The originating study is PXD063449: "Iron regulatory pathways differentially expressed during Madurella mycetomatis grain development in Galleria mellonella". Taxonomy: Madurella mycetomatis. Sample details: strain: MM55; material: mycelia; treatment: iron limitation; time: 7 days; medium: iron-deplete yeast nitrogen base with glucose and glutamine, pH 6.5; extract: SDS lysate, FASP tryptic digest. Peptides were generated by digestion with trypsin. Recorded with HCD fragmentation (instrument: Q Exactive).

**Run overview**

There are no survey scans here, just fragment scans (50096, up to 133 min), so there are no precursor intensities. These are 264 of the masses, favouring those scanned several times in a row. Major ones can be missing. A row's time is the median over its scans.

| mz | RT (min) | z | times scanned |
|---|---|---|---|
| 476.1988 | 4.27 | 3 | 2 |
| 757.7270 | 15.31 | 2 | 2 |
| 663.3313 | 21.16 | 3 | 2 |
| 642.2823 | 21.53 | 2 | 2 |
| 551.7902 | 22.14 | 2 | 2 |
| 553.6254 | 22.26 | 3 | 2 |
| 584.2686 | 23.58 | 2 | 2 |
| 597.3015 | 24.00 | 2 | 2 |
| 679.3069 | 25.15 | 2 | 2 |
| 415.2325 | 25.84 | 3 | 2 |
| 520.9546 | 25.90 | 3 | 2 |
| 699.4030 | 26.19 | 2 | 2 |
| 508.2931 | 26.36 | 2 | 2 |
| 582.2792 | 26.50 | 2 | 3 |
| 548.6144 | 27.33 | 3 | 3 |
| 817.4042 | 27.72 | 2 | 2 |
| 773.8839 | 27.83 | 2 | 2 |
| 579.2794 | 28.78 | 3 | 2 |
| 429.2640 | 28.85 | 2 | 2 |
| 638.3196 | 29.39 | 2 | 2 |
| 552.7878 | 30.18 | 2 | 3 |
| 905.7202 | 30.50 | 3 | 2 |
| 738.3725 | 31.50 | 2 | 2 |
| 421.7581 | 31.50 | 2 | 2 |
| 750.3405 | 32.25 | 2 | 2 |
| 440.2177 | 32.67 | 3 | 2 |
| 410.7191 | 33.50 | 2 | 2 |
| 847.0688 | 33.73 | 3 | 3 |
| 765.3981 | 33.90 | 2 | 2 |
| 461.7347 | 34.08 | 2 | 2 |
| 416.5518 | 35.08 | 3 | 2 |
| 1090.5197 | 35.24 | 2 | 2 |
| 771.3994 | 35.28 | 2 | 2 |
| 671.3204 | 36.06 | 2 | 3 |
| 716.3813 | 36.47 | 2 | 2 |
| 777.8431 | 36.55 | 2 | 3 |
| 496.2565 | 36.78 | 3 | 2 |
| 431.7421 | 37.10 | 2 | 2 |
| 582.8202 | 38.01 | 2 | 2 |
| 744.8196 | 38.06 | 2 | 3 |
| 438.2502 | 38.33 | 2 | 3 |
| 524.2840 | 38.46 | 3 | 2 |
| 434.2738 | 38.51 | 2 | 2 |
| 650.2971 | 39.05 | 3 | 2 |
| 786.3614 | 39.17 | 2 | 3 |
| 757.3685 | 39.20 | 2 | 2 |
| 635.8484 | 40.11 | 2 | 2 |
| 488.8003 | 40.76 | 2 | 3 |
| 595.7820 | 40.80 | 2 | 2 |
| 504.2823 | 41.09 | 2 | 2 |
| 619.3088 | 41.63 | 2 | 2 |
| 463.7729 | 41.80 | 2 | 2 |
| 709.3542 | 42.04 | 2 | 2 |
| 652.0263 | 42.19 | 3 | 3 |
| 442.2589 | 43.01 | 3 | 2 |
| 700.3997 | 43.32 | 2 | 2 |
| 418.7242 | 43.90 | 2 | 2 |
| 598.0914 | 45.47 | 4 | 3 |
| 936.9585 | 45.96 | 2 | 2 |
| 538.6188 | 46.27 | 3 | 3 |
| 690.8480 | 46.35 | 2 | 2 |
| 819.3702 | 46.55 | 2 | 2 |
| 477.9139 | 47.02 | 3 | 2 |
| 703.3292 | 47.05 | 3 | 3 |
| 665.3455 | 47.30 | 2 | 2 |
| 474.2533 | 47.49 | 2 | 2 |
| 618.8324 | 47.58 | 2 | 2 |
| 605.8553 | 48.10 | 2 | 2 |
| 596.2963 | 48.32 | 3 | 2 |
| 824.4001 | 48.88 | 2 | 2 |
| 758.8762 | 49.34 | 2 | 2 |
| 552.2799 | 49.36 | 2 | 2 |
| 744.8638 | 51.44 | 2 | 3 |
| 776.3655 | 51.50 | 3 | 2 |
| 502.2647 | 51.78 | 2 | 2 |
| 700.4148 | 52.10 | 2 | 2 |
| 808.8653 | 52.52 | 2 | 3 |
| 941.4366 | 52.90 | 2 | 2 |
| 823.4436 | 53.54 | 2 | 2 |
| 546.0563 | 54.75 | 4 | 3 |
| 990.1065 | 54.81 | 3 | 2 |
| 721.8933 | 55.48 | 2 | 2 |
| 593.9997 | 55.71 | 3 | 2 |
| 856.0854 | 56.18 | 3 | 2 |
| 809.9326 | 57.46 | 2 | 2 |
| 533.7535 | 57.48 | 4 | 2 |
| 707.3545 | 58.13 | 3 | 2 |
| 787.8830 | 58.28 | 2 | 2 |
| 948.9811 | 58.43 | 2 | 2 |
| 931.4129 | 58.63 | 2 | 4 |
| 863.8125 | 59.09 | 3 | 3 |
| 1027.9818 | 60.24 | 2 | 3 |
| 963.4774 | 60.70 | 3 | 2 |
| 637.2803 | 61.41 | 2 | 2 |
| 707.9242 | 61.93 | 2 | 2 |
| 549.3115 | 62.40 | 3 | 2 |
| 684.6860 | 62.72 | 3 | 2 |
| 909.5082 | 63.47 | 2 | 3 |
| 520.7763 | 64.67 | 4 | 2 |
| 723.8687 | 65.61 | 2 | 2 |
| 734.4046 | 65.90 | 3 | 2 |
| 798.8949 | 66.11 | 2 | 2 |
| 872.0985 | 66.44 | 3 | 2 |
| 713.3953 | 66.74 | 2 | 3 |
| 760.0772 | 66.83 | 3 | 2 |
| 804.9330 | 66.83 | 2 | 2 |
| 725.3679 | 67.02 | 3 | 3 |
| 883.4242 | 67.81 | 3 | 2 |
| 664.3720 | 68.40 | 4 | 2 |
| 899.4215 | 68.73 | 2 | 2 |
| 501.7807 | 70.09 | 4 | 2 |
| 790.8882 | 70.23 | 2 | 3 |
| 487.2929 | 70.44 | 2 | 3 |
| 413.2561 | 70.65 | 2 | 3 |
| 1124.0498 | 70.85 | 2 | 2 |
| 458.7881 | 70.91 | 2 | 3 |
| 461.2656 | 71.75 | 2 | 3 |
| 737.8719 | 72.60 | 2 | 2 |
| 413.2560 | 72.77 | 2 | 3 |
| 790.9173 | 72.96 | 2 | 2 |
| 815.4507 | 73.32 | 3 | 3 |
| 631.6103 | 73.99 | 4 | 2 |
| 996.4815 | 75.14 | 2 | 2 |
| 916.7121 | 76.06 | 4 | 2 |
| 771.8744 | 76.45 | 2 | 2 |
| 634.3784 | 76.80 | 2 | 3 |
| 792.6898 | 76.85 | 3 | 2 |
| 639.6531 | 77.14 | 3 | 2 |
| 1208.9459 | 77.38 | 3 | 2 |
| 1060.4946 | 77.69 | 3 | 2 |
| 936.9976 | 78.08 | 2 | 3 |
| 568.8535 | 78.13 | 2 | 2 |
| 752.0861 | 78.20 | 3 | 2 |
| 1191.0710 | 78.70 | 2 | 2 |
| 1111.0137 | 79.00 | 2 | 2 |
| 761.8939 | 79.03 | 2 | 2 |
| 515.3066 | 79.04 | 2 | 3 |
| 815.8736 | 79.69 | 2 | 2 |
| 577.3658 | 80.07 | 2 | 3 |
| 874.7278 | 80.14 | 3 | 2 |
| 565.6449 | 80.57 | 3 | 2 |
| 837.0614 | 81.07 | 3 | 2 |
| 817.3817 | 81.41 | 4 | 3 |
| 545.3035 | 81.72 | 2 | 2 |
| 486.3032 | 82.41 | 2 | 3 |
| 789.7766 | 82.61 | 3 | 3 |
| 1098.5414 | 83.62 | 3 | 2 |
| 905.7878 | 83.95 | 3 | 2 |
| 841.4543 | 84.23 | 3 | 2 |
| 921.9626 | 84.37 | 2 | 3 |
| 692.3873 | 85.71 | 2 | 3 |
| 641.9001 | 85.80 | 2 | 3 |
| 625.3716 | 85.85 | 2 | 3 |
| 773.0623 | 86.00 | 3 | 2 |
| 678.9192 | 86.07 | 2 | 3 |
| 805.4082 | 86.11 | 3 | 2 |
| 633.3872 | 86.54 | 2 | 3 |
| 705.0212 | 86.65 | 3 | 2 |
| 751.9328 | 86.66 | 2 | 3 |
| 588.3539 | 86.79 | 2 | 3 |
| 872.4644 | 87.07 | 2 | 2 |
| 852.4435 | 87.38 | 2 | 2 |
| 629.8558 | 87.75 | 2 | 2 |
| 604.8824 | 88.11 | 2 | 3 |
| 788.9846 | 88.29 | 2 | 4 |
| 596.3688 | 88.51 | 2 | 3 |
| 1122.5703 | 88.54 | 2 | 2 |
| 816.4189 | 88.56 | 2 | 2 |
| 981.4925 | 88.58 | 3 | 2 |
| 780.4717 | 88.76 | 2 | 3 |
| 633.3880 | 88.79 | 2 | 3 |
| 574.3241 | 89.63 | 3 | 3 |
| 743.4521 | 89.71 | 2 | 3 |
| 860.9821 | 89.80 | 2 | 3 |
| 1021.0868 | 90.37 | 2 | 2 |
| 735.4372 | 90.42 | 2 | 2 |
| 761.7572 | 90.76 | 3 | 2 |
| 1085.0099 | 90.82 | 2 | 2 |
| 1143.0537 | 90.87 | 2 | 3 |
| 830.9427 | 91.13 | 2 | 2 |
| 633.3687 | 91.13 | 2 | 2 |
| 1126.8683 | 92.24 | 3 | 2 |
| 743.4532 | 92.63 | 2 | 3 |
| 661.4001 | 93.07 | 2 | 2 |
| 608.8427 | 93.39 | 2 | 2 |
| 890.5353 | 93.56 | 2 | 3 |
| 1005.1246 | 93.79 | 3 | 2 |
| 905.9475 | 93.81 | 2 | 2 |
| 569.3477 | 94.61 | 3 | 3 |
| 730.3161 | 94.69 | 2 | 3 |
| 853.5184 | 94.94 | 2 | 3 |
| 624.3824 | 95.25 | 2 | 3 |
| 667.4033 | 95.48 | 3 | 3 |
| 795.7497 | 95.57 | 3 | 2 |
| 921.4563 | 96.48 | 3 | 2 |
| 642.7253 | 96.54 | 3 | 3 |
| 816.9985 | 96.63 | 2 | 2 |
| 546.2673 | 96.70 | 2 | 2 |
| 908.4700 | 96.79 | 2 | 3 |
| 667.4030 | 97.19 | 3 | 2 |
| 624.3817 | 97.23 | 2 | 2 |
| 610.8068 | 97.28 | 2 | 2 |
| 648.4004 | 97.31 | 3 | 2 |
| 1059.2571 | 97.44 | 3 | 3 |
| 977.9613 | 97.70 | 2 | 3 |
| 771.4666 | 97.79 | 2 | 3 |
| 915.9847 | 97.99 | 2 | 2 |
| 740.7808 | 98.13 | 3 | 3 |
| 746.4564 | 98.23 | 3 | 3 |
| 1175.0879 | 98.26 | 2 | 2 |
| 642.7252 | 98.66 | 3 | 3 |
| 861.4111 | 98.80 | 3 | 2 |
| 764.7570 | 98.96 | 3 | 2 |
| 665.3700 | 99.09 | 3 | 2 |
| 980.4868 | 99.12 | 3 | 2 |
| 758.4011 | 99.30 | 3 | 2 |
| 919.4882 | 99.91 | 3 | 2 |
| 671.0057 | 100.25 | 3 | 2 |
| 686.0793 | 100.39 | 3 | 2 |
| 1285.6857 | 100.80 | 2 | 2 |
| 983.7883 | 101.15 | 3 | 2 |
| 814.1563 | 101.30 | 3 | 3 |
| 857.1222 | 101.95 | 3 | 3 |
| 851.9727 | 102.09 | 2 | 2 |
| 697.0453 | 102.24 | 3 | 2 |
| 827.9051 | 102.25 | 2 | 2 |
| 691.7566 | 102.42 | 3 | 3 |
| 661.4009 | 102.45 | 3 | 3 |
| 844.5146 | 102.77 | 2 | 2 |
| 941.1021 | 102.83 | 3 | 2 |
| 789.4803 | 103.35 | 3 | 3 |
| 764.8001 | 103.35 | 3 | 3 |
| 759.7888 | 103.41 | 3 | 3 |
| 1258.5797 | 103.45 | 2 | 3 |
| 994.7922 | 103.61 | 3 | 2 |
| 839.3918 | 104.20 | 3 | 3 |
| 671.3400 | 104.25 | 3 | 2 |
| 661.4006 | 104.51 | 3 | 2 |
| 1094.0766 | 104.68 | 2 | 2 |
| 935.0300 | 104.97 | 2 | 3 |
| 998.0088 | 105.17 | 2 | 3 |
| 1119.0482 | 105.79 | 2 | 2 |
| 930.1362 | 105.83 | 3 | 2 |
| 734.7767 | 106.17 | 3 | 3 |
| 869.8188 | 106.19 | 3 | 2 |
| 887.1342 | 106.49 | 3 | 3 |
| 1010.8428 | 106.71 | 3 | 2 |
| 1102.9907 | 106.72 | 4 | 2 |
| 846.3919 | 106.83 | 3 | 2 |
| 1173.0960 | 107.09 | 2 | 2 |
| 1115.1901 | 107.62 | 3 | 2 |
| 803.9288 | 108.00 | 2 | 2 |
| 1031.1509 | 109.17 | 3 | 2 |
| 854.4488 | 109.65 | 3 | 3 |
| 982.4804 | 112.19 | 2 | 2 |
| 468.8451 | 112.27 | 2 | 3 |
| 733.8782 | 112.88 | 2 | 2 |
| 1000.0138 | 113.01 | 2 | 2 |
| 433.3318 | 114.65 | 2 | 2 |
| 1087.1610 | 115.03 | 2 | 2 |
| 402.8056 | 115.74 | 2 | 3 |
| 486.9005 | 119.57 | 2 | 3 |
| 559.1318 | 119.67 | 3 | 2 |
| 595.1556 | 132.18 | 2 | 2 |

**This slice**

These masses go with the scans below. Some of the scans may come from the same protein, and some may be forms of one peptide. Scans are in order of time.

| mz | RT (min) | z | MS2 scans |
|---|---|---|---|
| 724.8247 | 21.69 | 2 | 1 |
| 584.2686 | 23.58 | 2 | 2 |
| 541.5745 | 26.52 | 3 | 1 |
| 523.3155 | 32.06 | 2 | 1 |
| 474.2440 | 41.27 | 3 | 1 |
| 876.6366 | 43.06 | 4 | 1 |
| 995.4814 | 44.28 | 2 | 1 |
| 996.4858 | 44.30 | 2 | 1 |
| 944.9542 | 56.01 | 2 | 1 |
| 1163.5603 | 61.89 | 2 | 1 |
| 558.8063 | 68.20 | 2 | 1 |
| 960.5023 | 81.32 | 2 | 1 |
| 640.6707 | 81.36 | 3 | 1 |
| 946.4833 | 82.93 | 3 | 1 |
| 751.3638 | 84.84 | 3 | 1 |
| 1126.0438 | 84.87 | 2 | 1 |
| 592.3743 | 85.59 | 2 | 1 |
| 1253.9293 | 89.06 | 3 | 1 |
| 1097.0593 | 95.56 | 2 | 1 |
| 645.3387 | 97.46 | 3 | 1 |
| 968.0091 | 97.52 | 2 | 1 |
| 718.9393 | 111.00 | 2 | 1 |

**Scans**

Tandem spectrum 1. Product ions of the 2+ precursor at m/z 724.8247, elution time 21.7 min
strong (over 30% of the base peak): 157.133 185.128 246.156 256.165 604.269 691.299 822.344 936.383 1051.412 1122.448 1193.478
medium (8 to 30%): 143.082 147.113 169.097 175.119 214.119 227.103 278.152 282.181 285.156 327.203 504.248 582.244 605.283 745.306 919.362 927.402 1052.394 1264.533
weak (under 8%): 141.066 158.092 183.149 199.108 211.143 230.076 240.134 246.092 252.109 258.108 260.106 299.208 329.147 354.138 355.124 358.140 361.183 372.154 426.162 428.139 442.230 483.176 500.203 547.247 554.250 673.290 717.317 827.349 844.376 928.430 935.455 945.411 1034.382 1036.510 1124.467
Plausible peptides:
  AIAAADNMSGGEDAR - high, 99%
Ions assigned: 143.08 [internal-AA], 157.13 [a2], 158.09 [y1-NH3], 175.12 [y1], 185.13 [b2], 214.12 [internal-AAA], 230.08 [internal-DN], 246.09 [internal-NM], 246.16 [y2], 256.17 [b3], 258.11 [internal-AAD], 299.21 [a4], 327.20 [b4], 329.15 [internal-AAAD], 361.18 [y3], 372.15 [internal-AADN], 547.25 [y5], 604.27 [y6], 673.29 [y7-H2O], 691.30 [y7], 822.34 [y8], 919.36 [y9-NH3], 936.38 [y9], 1034.38 [y10-NH3], 1051.41 [y10], 1122.45 [y11], 1193.48 [y12], 1264.53 [y13]

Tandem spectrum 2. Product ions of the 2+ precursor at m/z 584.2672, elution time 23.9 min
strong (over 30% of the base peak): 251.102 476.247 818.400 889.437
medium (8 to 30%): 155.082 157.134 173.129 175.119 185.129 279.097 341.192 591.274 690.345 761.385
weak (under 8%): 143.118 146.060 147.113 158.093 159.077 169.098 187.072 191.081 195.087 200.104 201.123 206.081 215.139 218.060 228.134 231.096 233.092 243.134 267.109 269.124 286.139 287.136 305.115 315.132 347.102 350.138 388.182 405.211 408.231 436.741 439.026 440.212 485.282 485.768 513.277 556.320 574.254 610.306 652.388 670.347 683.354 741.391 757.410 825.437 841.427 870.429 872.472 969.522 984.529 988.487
Plausible peptides:
  DYAGAVDATER - high, 99%
Ions assigned: 158.09 [y1-NH3], 159.08 [internal-DA-CO], 175.12 [y1], 187.07 [internal-DA], 200.10 [internal-AGA], 228.13 [internal-GAV], 231.10 [internal-TE], 251.10 [a2], 279.10 [b2], 286.14 [internal-AVD], 287.14 [y2-NH3], 350.14 [b3], 388.18 [y3-NH3], 405.21 [y3], 476.25 [y4], 574.25 [y5-NH3], 591.27 [y5], 690.35 [y6], 761.39 [y7], 818.40 [y8], 889.44 [y9]

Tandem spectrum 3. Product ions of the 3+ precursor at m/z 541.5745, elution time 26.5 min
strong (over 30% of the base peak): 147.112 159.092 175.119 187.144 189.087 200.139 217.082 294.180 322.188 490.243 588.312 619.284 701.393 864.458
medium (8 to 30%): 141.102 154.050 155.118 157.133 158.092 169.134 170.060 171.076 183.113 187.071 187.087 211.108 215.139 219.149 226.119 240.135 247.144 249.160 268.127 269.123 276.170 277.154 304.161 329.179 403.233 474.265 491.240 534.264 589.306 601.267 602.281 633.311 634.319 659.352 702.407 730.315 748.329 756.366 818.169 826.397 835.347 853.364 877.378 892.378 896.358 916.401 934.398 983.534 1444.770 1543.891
Plausible peptides:
  AKESWEGSEEWER - high, 99%
Ions assigned: 158.09 [y1-NH3], 159.09 [imm(W)], 175.12 [y1], 183.11 [b2-NH3], 200.14 [b2], 304.16 [y2], 329.18 [b3], 490.24 [y3], 601.27 [y4-H2O], 602.28 [b5], 619.28 [y4], 730.32 [y5-H2O], 748.33 [y5], 835.35 [y6], 892.38 [y7]

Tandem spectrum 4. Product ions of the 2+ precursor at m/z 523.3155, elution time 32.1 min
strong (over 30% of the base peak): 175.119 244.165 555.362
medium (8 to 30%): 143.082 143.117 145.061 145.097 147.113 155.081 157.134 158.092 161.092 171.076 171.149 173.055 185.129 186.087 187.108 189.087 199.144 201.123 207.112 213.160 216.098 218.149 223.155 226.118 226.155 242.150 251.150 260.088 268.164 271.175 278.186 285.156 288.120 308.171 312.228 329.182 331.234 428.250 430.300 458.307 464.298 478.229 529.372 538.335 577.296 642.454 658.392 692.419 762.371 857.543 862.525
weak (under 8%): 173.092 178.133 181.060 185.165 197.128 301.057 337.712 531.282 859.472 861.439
Plausible peptides:
  STSQLVVLAK - high, 99%
Ions assigned: 147.11 [y1], 161.09 [a2], 171.08 [b2-H2O], 189.09 [b2], 201.12 [y2-NH3], 218.15 [y2], 331.23 [y3], 430.30 [y4], 529.37 [y5], 642.45 [y6], 857.54 [y8]

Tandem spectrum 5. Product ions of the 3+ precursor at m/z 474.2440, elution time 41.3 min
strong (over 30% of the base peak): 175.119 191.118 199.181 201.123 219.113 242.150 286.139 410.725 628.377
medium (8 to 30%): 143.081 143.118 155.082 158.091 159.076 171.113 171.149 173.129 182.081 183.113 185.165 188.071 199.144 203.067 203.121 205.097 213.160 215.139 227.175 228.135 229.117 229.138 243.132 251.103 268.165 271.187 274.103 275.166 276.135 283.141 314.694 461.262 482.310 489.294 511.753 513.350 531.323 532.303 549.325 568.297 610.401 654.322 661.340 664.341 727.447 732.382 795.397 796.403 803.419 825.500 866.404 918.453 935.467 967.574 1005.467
Plausible peptides:
  LGDLSDAAEAFRR - high, 99%
Ions assigned: 143.12 [a2], 158.09 [y1-NH3], 171.11 [b2], 175.12 [y1], 274.10 [internal-SDA], 275.17 [y4²⁺], 286.14 [b3], 410.73 [y7²⁺], 461.26 [y3-NH3], 511.75 [y9²⁺], 532.30 [y4-NH3], 549.33 [y4], 568.30 [y10²⁺], 654.32 [y12²⁺], 661.34 [y5-NH3], 732.38 [y6-NH3], 803.42 [y7-NH3], 918.45 [y8-NH3], 935.47 [y8], 1005.47 [y9-NH3]

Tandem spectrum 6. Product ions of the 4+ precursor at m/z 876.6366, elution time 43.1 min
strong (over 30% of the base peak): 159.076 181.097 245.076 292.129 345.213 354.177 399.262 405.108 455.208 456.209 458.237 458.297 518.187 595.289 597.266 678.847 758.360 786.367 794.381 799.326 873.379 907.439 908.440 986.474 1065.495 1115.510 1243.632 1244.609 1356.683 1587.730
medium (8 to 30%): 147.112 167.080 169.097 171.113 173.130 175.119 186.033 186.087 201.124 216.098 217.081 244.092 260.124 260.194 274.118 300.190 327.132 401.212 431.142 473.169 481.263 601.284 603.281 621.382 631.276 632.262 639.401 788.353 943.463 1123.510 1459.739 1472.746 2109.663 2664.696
Plausible peptides:
  TGTPAGQQDSDEADEDANLDDLKEIDYHGPER selected as M+2 - fairly high, 90%
Ions assigned: 159.08 [b2], 175.12 [y1], 260.12 [b3], 354.18 [internal-PAGQ], 401.21 [y3], 431.14 [internal-DEAD], 458.24 [y4], 595.29 [y5], 597.27 [internal-PAGQQD], 678.85 [y11²⁺], 758.36 [y6], 873.38 [y7], 907.44 [y15²⁺], 986.47 [y8], 1115.51 [y9], 1356.68 [y11]

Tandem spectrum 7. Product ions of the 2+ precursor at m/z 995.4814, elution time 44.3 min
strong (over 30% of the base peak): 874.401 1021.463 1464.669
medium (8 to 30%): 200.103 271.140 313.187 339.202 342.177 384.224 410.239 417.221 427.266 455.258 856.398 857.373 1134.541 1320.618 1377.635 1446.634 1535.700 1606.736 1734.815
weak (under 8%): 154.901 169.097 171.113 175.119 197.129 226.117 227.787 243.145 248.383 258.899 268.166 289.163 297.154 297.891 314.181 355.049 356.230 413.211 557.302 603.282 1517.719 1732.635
Plausible peptides:
  AAIGAAASGGELFPSSGEAGGGR - high, 99%
Ions assigned: 171.11 [internal-IG], 175.12 [y1], 200.10 [internal-GAA], 271.14 [internal-GAAA], 289.16 [y3], 313.19 [b4], 356.23 [a5], 384.22 [b5], 417.22 [y5], 427.27 [a6], 455.26 [b6], 603.28 [y7], 856.40 [y10-H2O], 857.37 [y10-NH3], 874.40 [y10], 1021.46 [y11], 1134.54 [y12], 1320.62 [y14], 1377.64 [y15], 1446.63 [y16-H2O], 1464.67 [y16], 1517.72 [y17-H2O], 1535.70 [y17], 1606.74 [y18], 1734.82 [y20]

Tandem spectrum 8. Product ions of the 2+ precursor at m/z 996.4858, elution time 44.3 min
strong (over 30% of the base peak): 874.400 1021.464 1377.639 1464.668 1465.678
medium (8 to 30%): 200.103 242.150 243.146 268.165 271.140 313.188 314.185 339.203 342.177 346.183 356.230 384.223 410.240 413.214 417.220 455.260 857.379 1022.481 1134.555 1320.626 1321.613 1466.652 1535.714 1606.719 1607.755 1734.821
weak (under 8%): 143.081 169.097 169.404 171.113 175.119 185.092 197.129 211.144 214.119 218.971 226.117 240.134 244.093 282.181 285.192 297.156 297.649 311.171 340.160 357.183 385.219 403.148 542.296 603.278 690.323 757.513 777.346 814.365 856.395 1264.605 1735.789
Plausible peptides:
  AAIGAAASGGELFPSSGEAGGGR selected as M+2 - high, 99%
Ions assigned: 143.08 [b2], 171.11 [internal-IG], 175.12 [y1], 185.09 [internal-PS], 200.10 [internal-GAA], 214.12 [internal-AAA], 242.15 [internal-AIG], 244.09 [internal-GGE], 271.14 [internal-GAAA], 285.19 [a4], 313.19 [b4], 346.18 [y4], 356.23 [a5], 384.22 [b5], 417.22 [y5], 455.26 [b6], 603.28 [y7], 690.32 [y8], 777.35 [y9], 856.40 [y10-H2O], 857.38 [y10-NH3], 874.40 [y10], 1021.46 [y11], 1134.56 [y12], 1320.63 [y14], 1377.64 [y15], 1464.67 [y16], 1465.68 [y16+i], 1535.71 [y17], 1606.72 [y18], 1734.82 [y20]

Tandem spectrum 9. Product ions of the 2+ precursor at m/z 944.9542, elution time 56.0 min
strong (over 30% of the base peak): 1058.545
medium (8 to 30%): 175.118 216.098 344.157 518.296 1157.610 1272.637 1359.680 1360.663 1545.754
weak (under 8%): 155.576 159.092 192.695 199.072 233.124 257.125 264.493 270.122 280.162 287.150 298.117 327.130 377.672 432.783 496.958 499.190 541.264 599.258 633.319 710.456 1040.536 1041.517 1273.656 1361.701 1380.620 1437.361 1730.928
Plausible peptides:
  SQQWSDVPSLQDTIER - high, 99%
Ions assigned: 159.09 [imm(W)], 175.12 [y1], 199.07 [b2-NH3], 216.10 [b2], 257.13 [internal-QQ], 327.13 [b3-NH3], 344.16 [b3], 518.30 [y4], 541.26 [internal-PSLQD], 599.26 [b5-H2O], 633.32 [y5], 1040.54 [y9-H2O], 1041.52 [y9-NH3], 1058.55 [y9], 1157.61 [y10], 1272.64 [y11], 1359.68 [y12], 1545.75 [y13]

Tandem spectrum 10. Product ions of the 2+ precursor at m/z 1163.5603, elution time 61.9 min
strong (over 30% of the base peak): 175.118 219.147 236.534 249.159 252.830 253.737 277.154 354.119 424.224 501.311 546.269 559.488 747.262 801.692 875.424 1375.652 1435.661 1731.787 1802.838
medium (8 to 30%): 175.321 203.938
Plausible peptides:
  YIFVAGGGGQGGLGSELSEAANDR selected as M+1 - fairly high, 90%
Ions assigned: 175.12 [y1], 249.16 [a2], 277.15 [b2], 424.22 [b3], 546.27 [y5], 875.42 [y8], 1375.65 [y14], 1731.79 [y19], 1802.84 [y20]

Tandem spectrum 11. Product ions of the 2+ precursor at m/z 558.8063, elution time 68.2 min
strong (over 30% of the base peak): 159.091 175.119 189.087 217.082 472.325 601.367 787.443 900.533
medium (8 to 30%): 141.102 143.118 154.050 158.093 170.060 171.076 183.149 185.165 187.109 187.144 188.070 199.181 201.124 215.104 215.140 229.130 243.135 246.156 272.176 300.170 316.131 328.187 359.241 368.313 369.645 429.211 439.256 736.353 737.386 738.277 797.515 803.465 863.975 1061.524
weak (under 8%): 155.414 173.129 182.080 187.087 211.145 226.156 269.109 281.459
Plausible peptides:
  SELWELIAR - high, 99%
Ions assigned: 158.09 [y1-NH3], 159.09 [imm(W)], 175.12 [y1], 189.09 [a2], 215.14 [internal-EL-CO], 217.08 [b2], 229.13 [y2-NH3], 243.14 [internal-EL], 246.16 [y2], 272.18 [internal-LW-CO], 300.17 [internal-LW], 316.13 [internal-WE], 359.24 [y3], 429.21 [internal-ELW], 472.33 [y4], 601.37 [y5], 787.44 [y6], 900.53 [y7]

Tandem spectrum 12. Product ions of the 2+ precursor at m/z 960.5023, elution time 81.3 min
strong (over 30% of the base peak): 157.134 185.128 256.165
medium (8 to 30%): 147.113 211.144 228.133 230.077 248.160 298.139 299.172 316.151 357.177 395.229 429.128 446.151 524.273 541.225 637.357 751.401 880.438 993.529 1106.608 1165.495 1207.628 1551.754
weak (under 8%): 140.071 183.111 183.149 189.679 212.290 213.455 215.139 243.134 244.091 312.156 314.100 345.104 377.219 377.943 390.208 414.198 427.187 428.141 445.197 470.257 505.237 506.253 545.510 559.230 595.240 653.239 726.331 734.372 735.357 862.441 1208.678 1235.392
Plausible peptides:
  ALALNDDTLLENLEFTK - high, 99%
Ions assigned: 147.11 [y1], 157.13 [a2], 185.13 [b2], 215.14 [internal-TL], 228.13 [internal-LN], 230.08 [internal-ND], 243.13 [internal-LE], 244.09 [internal-EN], 248.16 [y2], 256.17 [b3], 299.17 [internal-ALN], 345.10 [internal-NDD], 357.18 [internal-LEN], 377.22 [y3-H2O], 395.23 [y3], 414.20 [internal-ALND], 446.15 [internal-NDDT], 524.27 [y4], 637.36 [y5], 734.37 [y6-NH3], 751.40 [y6], 880.44 [y7], 993.53 [y8], 1106.61 [y9], 1551.75 [y13]

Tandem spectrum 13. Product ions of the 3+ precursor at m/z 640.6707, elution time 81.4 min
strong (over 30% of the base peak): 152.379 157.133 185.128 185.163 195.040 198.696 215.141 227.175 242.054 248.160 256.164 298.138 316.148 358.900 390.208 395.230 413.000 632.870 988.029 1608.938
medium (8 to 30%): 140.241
Same neutral mass as scan 12, at another charge and at about the same time. Shared peaks include that scan's b2, b3, y2 and y3.
Plausible peptides:
  ALALNDDTLLENLEFTK - fairly high, 90%
Ions assigned: 157.13 [a2], 185.13 [b2], 248.16 [y2], 256.16 [b3], 395.23 [y3]

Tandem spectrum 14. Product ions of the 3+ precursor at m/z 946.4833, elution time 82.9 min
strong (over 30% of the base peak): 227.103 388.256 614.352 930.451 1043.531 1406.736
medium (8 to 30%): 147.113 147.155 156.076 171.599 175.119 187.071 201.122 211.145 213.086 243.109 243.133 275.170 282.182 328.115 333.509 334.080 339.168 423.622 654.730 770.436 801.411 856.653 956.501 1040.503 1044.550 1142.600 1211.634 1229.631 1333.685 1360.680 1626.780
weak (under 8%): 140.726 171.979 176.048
Plausible peptides:
  TVVERTDELVSMLENYGEGVPEIGAK selected as M+2 - fairly high, 85%
  other - very low, 15%
Ions assigned: 147.11 [y1], 187.07 [internal-GE], 201.12 [b2], 227.10 [internal-PE], 243.13 [internal-EL], 275.17 [y3], 282.18 [b3-H2O], 388.26 [y4], 614.35 [y6], 770.44 [y8], 801.41 [b7], 930.45 [b8], 956.50 [y10], 1043.53 [b9], 1142.60 [b10], 1211.63 [b11-H2O], 1229.63 [b11], 1360.68 [b12]

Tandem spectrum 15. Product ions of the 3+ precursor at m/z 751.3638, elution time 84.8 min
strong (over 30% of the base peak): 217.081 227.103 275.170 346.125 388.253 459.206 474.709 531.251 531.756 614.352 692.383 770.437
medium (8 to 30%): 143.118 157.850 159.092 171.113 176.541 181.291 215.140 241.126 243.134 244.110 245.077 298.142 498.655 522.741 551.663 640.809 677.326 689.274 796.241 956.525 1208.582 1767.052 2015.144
Plausible peptides:
  TDELVSMLENYGEGVPEIGAK selected as M+1 - fairly high, 85%
  other - very low, 15%
Ions assigned: 217.08 [b2], 275.17 [y3], 346.13 [b3], 388.25 [y4], 459.21 [b4], 614.35 [y6], 770.44 [y8]

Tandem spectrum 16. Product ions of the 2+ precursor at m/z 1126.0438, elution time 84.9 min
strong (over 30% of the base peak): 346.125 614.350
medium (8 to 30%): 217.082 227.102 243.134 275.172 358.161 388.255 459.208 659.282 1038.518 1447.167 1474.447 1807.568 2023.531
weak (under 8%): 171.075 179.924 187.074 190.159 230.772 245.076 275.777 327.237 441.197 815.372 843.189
Plausible peptides:
  TDELVSMLENYGEGVPEIGAK - fairly high, 90%
Ions assigned: 217.08 [b2], 227.10 [internal-PE], 243.13 [internal-EL], 245.08 [internal-DE], 275.17 [y3], 346.13 [b3], 358.16 [internal-DEL], 388.26 [y4], 441.20 [b4-H2O], 459.21 [b4], 614.35 [y6]

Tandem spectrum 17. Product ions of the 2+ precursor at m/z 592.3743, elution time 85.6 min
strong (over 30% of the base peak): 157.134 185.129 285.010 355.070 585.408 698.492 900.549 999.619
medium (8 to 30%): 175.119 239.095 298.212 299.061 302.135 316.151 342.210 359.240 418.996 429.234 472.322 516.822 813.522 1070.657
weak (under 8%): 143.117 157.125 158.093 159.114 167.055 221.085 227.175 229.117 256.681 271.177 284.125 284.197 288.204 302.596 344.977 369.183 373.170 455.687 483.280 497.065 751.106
Plausible peptides:
  IAVSDLLLALR - high, 99%
Ions assigned: 157.13 [a2], 158.09 [y1-NH3], 175.12 [y1], 185.13 [b2], 227.18 [internal-LL], 229.12 [internal-DL], 271.18 [y2-NH3], 284.13 [internal-VSD-H2O], 284.20 [b3], 288.20 [y2], 298.21 [internal-LLA], 302.14 [internal-VSD], 316.15 [internal-SDL], 342.21 [y3-NH3], 359.24 [y3], 373.17 [internal-AVSD], 429.23 [internal-SDLL], 472.32 [y4], 585.41 [y5], 698.49 [y6], 813.52 [y7], 900.55 [y8], 999.62 [y9], 1070.66 [y10]

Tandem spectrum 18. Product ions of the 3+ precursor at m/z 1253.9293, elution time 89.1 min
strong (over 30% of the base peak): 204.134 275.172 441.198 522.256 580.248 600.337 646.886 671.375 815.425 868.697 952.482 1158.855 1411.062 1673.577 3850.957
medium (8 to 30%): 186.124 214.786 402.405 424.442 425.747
Plausible peptides: unassigned

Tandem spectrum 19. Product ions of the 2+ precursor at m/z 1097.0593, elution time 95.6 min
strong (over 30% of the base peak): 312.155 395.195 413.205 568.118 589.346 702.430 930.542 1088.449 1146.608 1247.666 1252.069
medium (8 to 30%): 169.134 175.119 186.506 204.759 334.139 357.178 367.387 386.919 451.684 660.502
Plausible peptides:
  DAFSPVDTLTSEEVLPFAVR - fairly high, 90%
Ions assigned: 175.12 [y1], 312.16 [internal-PVD], 334.14 [b3], 413.21 [internal-PVDT], 589.35 [y5], 702.43 [y6], 930.54 [y8], 1146.61 [y10], 1247.67 [y11]

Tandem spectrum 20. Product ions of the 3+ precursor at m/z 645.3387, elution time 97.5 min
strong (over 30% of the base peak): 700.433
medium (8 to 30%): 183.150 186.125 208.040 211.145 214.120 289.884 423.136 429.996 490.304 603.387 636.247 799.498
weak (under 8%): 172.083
Plausible peptides:
  NVC[Carbamidomethyl]DFLESAVVPLITTR - fairly high, 90%
Ions assigned: 183.15 [internal-PL-CO], 186.13 [a2], 211.15 [internal-PL], 214.12 [b2], 423.14 [internal-C[Carbamidomethyl]DF], 490.30 [y4], 603.39 [y5], 636.25 [b5], 700.43 [y6], 799.50 [y7]

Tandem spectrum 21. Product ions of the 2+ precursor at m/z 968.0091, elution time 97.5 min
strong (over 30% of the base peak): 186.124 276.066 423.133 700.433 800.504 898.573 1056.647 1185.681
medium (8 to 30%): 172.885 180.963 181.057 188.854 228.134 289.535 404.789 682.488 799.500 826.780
Plausible peptides:
  NVC[Carbamidomethyl]DFLESAVVPLITTR selected as M+1 - fairly high, 90%
Ions assigned: 186.12 [a2], 276.07 [internal-C[Carbamidomethyl]D], 423.13 [internal-C[Carbamidomethyl]DF], 700.43 [y6], 799.50 [y7], 800.50 [y7+i], 898.57 [y8], 1056.65 [y10], 1185.68 [y11]

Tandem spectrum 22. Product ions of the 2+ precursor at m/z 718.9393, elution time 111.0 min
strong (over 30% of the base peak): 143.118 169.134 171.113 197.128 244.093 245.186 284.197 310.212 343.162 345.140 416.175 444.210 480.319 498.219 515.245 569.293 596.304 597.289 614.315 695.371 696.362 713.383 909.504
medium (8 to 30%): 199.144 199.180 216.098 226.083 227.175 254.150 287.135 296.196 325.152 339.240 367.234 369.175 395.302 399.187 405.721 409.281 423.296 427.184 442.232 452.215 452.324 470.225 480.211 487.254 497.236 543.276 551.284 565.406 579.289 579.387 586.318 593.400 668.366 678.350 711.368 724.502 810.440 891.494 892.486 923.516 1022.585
Plausible peptides: no peptide assigned

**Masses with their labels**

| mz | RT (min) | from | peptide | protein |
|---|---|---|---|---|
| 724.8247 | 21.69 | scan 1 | AIAAADNMSGGEDAR | Essential for maintenance of the cell wall protein 1 (A0A175WF52) |
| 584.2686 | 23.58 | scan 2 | DYAGAVDATER | Essential for maintenance of the cell wall protein 1 (A0A175WF52) |
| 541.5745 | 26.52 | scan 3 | AKESWEGSEEWER | Essential for maintenance of the cell wall protein 1 (A0A175WF52) |
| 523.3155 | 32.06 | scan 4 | STSQLVVLAK | Essential for maintenance of the cell wall protein 1 (A0A175WF52) |
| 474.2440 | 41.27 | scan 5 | LGDLSDAAEAFRR | Essential for maintenance of the cell wall protein 1 (A0A175WF52) |
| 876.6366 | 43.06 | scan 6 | TGTPAGQQDSDEADEDANLDDLKEIDYHGPER selected as M+2 | Essential for maintenance of the cell wall protein 1 (A0A175WF52) |
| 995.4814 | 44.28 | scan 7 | AAIGAAASGGELFPSSGEAGGGR | Essential for maintenance of the cell wall protein 1 (A0A175WF52) |
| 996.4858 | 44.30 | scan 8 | AAIGAAASGGELFPSSGEAGGGR selected as M+2 | Essential for maintenance of the cell wall protein 1 (A0A175WF52) |
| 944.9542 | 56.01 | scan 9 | SQQWSDVPSLQDTIER | Essential for maintenance of the cell wall protein 1 (A0A175WF52) |
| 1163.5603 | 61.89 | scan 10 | YIFVAGGGGQGGLGSELSEAANDR selected as M+1 | Essential for maintenance of the cell wall protein 1 (A0A175WF52) |
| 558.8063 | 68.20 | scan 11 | SELWELIAR | Essential for maintenance of the cell wall protein 1 (A0A175WF52) |
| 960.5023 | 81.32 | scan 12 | ALALNDDTLLENLEFTK | Essential for maintenance of the cell wall protein 1 (A0A175WF52) |
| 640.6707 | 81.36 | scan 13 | ALALNDDTLLENLEFTK | Essential for maintenance of the cell wall protein 1 (A0A175WF52) |
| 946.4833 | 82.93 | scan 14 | TVVERTDELVSMLENYGEGVPEIGAK selected as M+2 | Essential for maintenance of the cell wall protein 1 (A0A175WF52) |
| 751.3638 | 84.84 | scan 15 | TDELVSMLENYGEGVPEIGAK selected as M+1 | Essential for maintenance of the cell wall protein 1 (A0A175WF52) |
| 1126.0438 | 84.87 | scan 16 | TDELVSMLENYGEGVPEIGAK | Essential for maintenance of the cell wall protein 1 (A0A175WF52) |
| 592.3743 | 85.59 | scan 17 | IAVSDLLLALR | Essential for maintenance of the cell wall protein 1 (A0A175WF52) |
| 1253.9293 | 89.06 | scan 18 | not assigned | - |
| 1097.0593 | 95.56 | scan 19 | DAFSPVDTLTSEEVLPFAVR | Essential for maintenance of the cell wall protein 1 (A0A175WF52) |
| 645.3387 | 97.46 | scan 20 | NVC[Carbamidomethyl]DFLESAVVPLITTR | Essential for maintenance of the cell wall protein 1 (A0A175WF52) |
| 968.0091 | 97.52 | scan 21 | NVC[Carbamidomethyl]DFLESAVVPLITTR selected as M+1 | Essential for maintenance of the cell wall protein 1 (A0A175WF52) |
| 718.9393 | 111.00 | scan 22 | not assigned | - |

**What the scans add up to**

- Scans 1, 2, 3, 4, 5, 6, 7, 8, 9, 10, 11, 12, 13, 14, 15, 16, 17, 19, 20 and 21: 16 peptides of Essential for maintenance of the cell wall protein 1 (MMYC01_201710, A0A175WF52). These scans cover residues 135-158, 192-207, 279-288, 306-322, 368-387, 575-606, 689-716, 805-815, 865-890, 897-907, 911-933, 946-971 and 987-999 of its 1008 residues.